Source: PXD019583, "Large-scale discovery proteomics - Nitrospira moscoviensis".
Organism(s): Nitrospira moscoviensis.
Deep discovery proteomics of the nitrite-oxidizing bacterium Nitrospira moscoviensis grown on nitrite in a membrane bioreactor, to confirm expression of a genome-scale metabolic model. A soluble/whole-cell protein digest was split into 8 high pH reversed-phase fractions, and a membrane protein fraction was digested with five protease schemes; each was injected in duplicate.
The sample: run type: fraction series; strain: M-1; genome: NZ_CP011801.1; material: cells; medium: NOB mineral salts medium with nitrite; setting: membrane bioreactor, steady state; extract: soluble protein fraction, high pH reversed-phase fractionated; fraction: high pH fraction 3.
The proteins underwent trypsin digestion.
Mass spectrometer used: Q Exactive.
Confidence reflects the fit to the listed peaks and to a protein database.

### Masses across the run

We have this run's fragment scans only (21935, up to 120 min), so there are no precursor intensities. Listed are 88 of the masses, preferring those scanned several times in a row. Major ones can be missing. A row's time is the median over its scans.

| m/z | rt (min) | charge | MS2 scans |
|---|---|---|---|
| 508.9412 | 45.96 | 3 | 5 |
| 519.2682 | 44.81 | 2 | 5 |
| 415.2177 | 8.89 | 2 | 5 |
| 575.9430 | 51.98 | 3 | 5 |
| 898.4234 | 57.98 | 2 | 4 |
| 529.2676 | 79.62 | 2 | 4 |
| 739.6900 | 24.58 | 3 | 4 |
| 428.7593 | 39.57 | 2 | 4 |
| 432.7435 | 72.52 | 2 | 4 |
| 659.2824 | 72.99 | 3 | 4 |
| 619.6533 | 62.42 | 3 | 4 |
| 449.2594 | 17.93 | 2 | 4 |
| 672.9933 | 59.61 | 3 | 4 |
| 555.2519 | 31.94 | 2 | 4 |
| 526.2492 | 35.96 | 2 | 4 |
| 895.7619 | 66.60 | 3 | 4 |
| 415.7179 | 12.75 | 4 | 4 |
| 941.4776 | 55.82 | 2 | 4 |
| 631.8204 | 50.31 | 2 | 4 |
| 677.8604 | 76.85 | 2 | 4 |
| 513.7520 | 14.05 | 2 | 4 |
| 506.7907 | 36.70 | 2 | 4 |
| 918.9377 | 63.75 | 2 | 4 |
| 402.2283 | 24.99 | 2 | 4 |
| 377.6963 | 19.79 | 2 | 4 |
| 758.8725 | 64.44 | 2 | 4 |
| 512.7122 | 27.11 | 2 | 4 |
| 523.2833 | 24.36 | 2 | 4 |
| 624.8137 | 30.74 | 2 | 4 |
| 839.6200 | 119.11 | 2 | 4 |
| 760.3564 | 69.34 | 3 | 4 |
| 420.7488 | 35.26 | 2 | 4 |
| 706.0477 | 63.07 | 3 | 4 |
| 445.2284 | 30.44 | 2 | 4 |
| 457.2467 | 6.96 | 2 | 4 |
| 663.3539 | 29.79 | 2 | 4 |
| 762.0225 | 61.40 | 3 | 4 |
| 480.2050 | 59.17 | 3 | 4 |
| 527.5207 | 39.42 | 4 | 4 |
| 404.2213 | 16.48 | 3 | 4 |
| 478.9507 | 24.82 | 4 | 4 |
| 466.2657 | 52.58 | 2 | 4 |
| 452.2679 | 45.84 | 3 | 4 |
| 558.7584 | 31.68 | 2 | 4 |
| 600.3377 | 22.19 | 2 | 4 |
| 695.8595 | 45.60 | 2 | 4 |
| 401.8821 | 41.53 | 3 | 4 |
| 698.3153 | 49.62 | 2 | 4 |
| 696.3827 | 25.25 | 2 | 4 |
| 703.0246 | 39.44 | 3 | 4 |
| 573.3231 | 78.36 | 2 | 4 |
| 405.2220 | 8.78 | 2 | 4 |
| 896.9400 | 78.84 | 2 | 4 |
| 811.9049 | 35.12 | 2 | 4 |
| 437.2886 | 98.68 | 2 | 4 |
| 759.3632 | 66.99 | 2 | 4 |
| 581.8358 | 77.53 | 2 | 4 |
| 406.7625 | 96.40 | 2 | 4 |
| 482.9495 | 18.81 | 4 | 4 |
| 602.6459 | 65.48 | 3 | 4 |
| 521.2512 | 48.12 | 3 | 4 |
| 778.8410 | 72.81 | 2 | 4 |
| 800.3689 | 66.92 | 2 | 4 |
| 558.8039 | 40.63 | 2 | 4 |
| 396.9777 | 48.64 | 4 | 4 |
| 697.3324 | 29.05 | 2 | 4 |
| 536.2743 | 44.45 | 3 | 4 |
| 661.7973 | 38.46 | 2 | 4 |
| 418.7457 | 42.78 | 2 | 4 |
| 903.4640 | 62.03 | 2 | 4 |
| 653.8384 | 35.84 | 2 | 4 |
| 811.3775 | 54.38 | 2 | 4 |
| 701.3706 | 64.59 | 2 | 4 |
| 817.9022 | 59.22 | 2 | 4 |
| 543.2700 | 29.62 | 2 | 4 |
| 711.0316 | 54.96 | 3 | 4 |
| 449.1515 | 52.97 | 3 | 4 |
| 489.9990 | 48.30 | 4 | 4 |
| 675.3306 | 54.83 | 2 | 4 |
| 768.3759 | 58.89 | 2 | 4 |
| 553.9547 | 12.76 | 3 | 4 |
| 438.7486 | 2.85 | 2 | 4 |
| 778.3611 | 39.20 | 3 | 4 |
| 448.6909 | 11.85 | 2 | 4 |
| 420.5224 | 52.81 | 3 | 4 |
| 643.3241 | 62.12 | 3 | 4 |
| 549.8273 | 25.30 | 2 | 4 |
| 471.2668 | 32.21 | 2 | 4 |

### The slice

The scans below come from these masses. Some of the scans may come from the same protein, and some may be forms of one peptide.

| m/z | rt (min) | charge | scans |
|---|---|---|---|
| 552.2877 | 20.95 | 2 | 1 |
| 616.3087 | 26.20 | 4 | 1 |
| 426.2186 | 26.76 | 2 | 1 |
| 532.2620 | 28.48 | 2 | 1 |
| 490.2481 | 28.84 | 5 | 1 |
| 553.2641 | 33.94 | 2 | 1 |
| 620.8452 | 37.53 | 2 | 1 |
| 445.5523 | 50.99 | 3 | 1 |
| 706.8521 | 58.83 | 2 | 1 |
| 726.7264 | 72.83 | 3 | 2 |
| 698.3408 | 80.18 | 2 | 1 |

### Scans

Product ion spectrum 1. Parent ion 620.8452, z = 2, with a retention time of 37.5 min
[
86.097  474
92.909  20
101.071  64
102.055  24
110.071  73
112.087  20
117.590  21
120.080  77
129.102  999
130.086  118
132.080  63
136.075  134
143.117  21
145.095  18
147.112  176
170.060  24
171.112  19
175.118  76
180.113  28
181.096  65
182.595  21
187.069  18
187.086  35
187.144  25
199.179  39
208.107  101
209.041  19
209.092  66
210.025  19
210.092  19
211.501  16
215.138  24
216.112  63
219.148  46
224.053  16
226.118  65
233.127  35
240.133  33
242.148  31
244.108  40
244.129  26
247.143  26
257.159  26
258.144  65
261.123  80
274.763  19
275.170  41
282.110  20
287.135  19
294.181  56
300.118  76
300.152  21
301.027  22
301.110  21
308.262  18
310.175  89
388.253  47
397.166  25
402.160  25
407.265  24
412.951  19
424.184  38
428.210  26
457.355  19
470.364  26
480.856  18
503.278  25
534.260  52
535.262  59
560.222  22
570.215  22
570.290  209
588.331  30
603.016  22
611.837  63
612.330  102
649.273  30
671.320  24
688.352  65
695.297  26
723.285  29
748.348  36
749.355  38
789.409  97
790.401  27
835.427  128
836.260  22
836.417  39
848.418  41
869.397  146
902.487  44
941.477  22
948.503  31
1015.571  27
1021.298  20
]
Peak identities:
147.112	y1 +K
275.170	y2 +Q
388.253	y3 +L
503.278	y4 +D
688.352	y6 +NA
789.409	y7 +T
902.487	y8 +L
1015.571	y9 +I
226.118	b2 +QP
129.102	y1-18
130.086	y1-17
257.159	y2-18
258.144	y2-17
208.107	b2-18
209.092	b2-17
835.427	b8-18
836.417	b8-17
948.503	b9-18
101.071	a1
611.837	parent-18^2+
612.330	parent-17^2+
287.135	internal TNA
300.152	internal ADL
301.110	internal NAD
402.160	internal TNAD
428.210	internal ADLQ
86.097	imm L/I
Matches:
1) QPILTNADLQK: 0.99
Protein: Glutamate synthase [NADPH] large chain (gltB, A0A0K2GHL8)

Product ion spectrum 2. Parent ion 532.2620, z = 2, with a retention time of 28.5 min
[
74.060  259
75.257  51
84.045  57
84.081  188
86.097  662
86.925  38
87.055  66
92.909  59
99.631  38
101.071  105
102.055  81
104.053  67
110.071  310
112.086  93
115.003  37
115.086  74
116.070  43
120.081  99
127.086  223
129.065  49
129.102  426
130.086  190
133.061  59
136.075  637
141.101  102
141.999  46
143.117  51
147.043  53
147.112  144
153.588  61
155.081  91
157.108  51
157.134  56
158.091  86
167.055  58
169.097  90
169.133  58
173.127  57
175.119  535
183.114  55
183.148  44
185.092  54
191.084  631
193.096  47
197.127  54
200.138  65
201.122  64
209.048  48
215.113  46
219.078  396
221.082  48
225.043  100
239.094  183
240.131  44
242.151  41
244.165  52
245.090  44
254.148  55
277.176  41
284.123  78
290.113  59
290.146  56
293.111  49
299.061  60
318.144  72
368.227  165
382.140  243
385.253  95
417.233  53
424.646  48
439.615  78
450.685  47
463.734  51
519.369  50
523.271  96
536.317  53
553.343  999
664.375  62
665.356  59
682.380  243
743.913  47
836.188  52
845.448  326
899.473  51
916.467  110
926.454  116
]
Peak identities:
175.119	y1 +R
385.253	y3 +PI
553.343	y5 +PA
277.176	y5^2+
682.380	y6 +E
845.448	y7 +Y
219.078	b2 +M[Oxidation]A
382.140	b3 +Y
157.108	y1-18
158.091	y1-17
368.227	y3-17
536.317	y5-17
664.375	y6-18
665.356	y6-17
155.081	b2-64
318.144	b3-64
191.084	a2
141.101	internal PA-28
169.097	internal PA
293.111	internal YE
84.045	imm E-18
86.097	imm L/I
102.055	imm E
104.053	imm M
112.086	imm R-17
136.075	imm Y
Matches:
1) M[Oxidation]AYEPAPIR: 0.98
Protein: Glutamate synthase [NADPH] large chain (gltB, A0A0K2GHL8)

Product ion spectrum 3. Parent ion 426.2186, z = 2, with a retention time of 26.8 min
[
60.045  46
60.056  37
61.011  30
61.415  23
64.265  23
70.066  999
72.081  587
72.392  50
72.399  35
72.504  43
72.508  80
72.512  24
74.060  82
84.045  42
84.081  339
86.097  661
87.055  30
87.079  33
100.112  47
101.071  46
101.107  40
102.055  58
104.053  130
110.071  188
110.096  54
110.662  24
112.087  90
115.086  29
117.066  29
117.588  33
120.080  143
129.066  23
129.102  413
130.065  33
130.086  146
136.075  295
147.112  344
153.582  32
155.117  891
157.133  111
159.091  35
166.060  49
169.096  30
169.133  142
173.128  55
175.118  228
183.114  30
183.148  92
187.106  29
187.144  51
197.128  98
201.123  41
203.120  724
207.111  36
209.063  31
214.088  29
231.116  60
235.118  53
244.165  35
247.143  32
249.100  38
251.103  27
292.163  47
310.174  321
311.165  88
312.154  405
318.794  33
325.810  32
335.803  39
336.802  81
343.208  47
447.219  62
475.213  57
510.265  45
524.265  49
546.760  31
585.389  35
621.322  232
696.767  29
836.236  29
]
Peak identities:
147.112	y1 +K
310.174	y2 +Y
524.265	y4 +VD
621.322	y5 +P
311.165	y5^2+
231.116	b2 +VM
129.102	y1-18
130.086	y1-17
292.163	y2-18
203.120	a2
312.154	internal PVD
475.213	internal PVDY
70.066	imm P
72.081	imm V
84.081	imm K-17
101.107	imm K
104.053	imm M
136.075	imm Y
Matches:
1) VMPVDYK: 0.80
2) anything else: 0.20
Protein: Glutamate synthase [NADPH] large chain (gltB, A0A0K2GHL8), if the peptide is right

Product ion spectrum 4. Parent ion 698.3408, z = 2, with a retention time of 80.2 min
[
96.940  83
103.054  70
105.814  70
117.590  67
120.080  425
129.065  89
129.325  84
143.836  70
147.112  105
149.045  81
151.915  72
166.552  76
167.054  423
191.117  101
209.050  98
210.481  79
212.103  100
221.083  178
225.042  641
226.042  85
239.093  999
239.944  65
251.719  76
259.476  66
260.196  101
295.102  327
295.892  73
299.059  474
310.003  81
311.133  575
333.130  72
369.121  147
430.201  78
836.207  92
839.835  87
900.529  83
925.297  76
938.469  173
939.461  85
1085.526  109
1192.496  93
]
Peak identities:
147.112	y1 +K
260.196	y2 +L
938.469	y8
311.133	b3 +[Gln->pyro-Glu]-QQA
212.103	a2
120.080	imm F
Matches:
1) [Gln->pyro-Glu]-QQAFGYTVEELK: 0.90
Protein: Glutamate synthase [NADPH] large chain (gltB, A0A0K2GHL8)

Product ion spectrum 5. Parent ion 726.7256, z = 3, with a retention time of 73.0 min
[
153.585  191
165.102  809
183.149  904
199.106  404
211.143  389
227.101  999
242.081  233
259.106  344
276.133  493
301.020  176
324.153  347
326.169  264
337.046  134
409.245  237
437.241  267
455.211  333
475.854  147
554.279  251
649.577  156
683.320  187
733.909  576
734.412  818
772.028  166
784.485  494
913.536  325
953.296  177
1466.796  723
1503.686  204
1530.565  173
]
Peak identities:
784.485	y7
913.536	y8 +E
1466.796	y13
733.909	y13^2+
276.133	b2 +FQ
259.106	b2-17
324.153	internal PEP
326.169	internal PLD
437.241	internal PEPI
455.211	internal PLDE
554.279	internal PLDEV
683.320	internal PLDEVE
734.412	y13^2+ isotope
Matches:
1) FQPEPIPLDEVEPAKEIVK: 0.60
2) anything else: 0.40
Protein: Glutamate synthase [NADPH] large chain (gltB, A0A0K2GHL8), if the peptide is right

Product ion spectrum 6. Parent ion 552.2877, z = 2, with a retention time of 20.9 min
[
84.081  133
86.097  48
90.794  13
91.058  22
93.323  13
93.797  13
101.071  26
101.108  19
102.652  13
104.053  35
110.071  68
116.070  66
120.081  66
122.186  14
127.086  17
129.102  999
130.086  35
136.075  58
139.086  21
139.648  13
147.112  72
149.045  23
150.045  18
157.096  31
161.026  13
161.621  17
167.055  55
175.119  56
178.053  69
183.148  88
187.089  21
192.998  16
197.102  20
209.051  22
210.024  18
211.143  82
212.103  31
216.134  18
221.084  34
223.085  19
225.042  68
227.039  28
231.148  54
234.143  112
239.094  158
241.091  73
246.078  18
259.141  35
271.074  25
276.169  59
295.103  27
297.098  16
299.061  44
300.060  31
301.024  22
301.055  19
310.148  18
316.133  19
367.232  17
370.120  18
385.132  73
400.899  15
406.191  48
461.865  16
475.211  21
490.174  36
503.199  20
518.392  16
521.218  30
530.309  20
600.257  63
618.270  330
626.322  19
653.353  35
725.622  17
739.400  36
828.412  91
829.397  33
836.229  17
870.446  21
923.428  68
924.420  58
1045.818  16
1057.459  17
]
Peak identities:
147.112	y1 +K
234.143	y2 +S
406.191	y4 +GD
521.218	y5 +N[Deamidated]
618.270	y6 +P
828.412	y8 +PL
276.169	b2 +FK
129.102	y1-18
130.086	y1-17
216.134	y2-18
600.257	y6-18
259.141	b2-17
385.132	internal PN[Deamidated]GD
84.081	imm K-17
86.097	imm L/I
101.108	imm K
120.081	imm F
Matches:
1) FKPLPN[Deamidated]GDSK: 0.99
Protein: Glutamate synthase [NADPH] large chain (gltB, A0A0K2GHL8)

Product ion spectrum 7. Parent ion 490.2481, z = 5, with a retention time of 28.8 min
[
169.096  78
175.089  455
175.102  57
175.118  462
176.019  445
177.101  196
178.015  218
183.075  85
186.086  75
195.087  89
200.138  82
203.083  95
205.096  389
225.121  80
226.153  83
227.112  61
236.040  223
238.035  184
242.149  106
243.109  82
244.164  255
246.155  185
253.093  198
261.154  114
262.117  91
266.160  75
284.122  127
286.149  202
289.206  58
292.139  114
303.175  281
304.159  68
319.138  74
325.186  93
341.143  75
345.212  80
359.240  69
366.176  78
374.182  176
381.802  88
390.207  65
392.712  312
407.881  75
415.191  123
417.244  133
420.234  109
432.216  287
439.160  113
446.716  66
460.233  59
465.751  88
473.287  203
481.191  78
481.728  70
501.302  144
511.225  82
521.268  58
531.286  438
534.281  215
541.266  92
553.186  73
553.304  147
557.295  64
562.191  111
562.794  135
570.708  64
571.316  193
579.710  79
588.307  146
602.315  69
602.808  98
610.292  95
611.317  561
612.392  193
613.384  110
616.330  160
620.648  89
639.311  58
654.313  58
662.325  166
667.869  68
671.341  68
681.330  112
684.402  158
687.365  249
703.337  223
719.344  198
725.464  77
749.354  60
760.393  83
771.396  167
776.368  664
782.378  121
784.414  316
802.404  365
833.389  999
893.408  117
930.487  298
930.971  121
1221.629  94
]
Peak identities:
175.118	y1 +R
246.155	y2 +A
359.240	y3 +I
473.287	y4 +N
588.307	y5 +D
703.337	y6 +D
802.404	y7 +V
930.487	y8 +K
465.751	y8^2+
534.281	y9^2+ +H
562.794	y10^2+ +G
1221.629	y11 +P
611.317	y11^2+
407.881	y11^3+
667.869	y12^2+ +L
760.393	y14^2+ +GQ
620.648	y18^3+
203.083	b2 +MA
602.315	y11-18^2+
602.808	y11-17^2+
681.330	b15-18^2+
175.089	a2
243.109	internal GGQ
284.122	internal PGE
292.139	internal PGH
341.143	internal PGEG
420.234	internal PGHK
Matches:
1) MAQGAKPGEGGQLPGHKVDDNIAR selected as M+1: 0.95
Protein: Glutamate synthase [NADPH] large chain (gltB, A0A0K2GHL8)

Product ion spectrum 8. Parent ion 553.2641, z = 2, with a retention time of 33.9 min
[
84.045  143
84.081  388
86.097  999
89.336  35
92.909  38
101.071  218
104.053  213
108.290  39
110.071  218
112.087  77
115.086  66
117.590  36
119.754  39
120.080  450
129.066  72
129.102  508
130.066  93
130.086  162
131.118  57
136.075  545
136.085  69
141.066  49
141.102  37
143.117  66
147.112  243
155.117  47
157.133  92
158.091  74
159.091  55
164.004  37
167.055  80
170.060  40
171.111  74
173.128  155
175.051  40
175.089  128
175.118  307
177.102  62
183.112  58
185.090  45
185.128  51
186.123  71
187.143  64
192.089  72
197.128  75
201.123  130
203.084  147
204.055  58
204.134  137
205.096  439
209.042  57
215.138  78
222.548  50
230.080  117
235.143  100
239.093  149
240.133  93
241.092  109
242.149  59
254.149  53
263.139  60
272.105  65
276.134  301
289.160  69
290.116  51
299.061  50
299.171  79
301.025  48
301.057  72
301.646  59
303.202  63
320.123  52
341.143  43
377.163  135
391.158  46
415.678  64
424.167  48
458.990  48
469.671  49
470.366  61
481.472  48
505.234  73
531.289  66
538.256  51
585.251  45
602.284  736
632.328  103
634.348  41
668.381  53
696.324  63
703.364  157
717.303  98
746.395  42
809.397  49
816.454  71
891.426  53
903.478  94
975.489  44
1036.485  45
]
Peak identities:
175.118	y1 +R
289.160	y3 +GG
505.234	y5 +SE
602.284	y6 +P
301.646	y6^2+
717.303	y7 +D
205.096	b2 +FG
276.134	b3 +A
158.091	y1-17
177.102	a2
242.149	internal GAI
84.045	imm E-18
86.097	imm L/I
112.087	imm R-17
120.080	imm F
Matches:
1) FGAIDPSEGGR: 0.99
Protein: Putative TonB-dependent receptor (NITMOv2_0566, A0A0K2G8T2)
Likely co-fragmented peptide: MASLAQSEIR (2+, m/z 553.29): b2 203.084, b3 290.116, y5 632.328, y7 816.454, y8 903.478

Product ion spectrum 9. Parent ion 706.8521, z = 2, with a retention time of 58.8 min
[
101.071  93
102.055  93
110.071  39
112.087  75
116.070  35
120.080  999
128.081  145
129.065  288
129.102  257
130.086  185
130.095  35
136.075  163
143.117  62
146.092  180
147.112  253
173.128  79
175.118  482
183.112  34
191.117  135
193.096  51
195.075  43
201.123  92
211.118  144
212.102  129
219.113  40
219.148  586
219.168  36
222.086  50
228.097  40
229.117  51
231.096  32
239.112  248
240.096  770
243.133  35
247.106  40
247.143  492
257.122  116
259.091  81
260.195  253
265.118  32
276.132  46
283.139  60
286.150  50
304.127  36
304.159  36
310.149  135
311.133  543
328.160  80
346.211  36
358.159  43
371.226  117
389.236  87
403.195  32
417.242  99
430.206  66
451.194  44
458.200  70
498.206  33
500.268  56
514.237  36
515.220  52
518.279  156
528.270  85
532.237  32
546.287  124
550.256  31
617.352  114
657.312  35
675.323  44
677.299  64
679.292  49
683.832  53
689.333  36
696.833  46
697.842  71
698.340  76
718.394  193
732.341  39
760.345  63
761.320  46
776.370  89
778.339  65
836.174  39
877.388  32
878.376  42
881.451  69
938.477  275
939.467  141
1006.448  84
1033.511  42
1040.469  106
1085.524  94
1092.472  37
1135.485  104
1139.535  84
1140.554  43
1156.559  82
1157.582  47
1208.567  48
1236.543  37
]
Compared with scan 4, this peptide measures about 17.02 Da heavier. Shared peaks include that scan's y1, y2 and y8. Moved by the same mass: scan 4's b3 to 328.160.
Peak identities:
147.112	y1 +K
260.195	y2 +L
389.236	y3 +E
518.279	y4 +E
617.352	y5 +V
718.394	y6 +T
881.451	y7 +Y
938.477	y8 +G
257.122	b2 +QQ
328.160	b3 +A
129.102	y1-18
130.086	y1-17
371.226	y3-18
500.268	y4-18
239.112	b2-18
240.096	b2-17
310.149	b3-18
311.133	b3-17
458.200	b4-17
514.237	b5-18
515.220	b5-17
677.299	b6-18
778.339	b7-18
1006.448	b9-18
101.071	a1
697.842	parent-18^2+
698.340	parent-17^2+
173.128	internal TV-28
183.112	internal TV-18
191.117	internal AF-28
201.123	internal TV
219.113	internal AF
229.117	internal VE
231.096	internal EE-28
243.133	internal EL
247.106	internal YT-18
259.091	internal EE
265.118	internal YT
276.132	internal AFG
358.159	internal VEE
102.055	imm E
120.080	imm F
136.075	imm Y
Matches:
1) QQAFGYTVEELK: 0.99
Protein: Glutamate synthase [NADPH] large chain (gltB, A0A0K2GHL8)

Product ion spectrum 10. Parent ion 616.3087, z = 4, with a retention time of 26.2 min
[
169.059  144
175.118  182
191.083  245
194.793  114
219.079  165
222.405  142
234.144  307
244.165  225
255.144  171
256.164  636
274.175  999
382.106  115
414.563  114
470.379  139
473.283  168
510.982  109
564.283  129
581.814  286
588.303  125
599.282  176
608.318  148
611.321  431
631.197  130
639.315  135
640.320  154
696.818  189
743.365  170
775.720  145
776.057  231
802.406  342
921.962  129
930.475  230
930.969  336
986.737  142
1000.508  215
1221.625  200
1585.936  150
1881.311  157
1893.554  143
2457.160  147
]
Peak identities:
175.118	y1 +R
473.283	y4 +NIA
588.303	y5 +D
802.406	y7 +VD
1221.625	y11
611.321	y11^2+
930.475	y18^2+
219.079	b2 +M[Oxidation]A
921.962	y18-17^2+
191.083	a2
930.969	y18^2+ isotope
Matches:
1) M[Oxidation]AQGAKPGEGGQLPGHKVDDNIAR: 0.90
Protein: Glutamate synthase [NADPH] large chain (gltB, A0A0K2GHL8)

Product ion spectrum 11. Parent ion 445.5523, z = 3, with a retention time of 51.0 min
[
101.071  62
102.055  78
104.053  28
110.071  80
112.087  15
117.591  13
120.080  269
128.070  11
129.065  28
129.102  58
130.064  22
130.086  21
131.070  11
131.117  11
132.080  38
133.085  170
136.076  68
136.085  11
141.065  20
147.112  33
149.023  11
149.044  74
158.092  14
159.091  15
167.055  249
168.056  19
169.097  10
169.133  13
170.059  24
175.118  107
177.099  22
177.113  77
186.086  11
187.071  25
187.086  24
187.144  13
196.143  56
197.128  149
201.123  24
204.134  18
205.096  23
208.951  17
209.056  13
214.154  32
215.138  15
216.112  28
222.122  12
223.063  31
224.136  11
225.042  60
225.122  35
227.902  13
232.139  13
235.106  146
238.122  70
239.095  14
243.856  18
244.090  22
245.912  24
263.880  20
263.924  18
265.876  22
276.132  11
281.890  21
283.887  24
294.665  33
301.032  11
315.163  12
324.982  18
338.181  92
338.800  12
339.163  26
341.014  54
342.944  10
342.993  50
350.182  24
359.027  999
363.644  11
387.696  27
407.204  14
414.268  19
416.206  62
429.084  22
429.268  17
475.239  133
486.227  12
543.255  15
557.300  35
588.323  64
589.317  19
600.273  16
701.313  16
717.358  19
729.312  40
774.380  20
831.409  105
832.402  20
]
Peak identities:
175.118	y1 +R
338.181	y2 +Y
475.239	y3 +H
238.122	y3^2+
588.323	y4 +I
294.665	y4^2+
717.358	y5 +E
774.380	y6 +G
387.696	y6^2+
831.409	y7 +G
416.206	y7^2+
158.092	y1-17
350.182	y5-18^2+
407.204	y7-18^2+
224.136	b2-18
225.122	b2-17
339.163	b3-18
486.227	b4-18
543.255	b5-18
600.273	b6-18
729.312	b7-18
101.071	a1
214.154	a2
244.090	internal GGE
102.055	imm E
110.071	imm H
112.087	imm R-17
120.080	imm F
136.076	imm Y
Matches:
1) QLDFGGEIHYR: 0.99
Protein: Glutamate synthase [NADPH] large chain (gltB, A0A0K2GHL8)

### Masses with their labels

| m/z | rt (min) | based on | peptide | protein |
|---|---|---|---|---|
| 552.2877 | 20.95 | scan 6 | FKPLPN[Deamidated]GDSK | gltB |
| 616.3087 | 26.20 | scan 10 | M[Oxidation]AQGAKPGEGGQLPGHKVDDNIAR | gltB |
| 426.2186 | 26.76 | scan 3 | VMPVDYK (uncertain) | gltB, if the peptide is right |
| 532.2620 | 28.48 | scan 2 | M[Oxidation]AYEPAPIR | gltB |
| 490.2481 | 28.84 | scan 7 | MAQGAKPGEGGQLPGHKVDDNIAR selected as M+1 | gltB |
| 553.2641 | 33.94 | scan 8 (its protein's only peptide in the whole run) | FGAIDPSEGGR | Putative TonB-dependent receptor (A0A0K2G8T2) (rests on one peptide) |
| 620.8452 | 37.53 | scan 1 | QPILTNADLQK | gltB |
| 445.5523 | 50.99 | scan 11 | QLDFGGEIHYR | gltB |
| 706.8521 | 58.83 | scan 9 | QQAFGYTVEELK | gltB |
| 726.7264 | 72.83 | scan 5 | FQPEPIPLDEVEPAKEIVK (uncertain) | gltB, if the peptide is right |
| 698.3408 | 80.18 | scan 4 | [Gln->pyro-Glu]-QQAFGYTVEELK | gltB |

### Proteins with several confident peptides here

- Scans 1, 2, 4, 6, 7, 9, 10 and 11: 6 peptides of Glutamate synthase [NADPH] large chain (gltB, A0A0K2GHL8). These scans cover residues 472-483, 568-578, 788-807, 921-930 and 959-982 of its 1506 residues. Scans 3 and 5 may belong here too.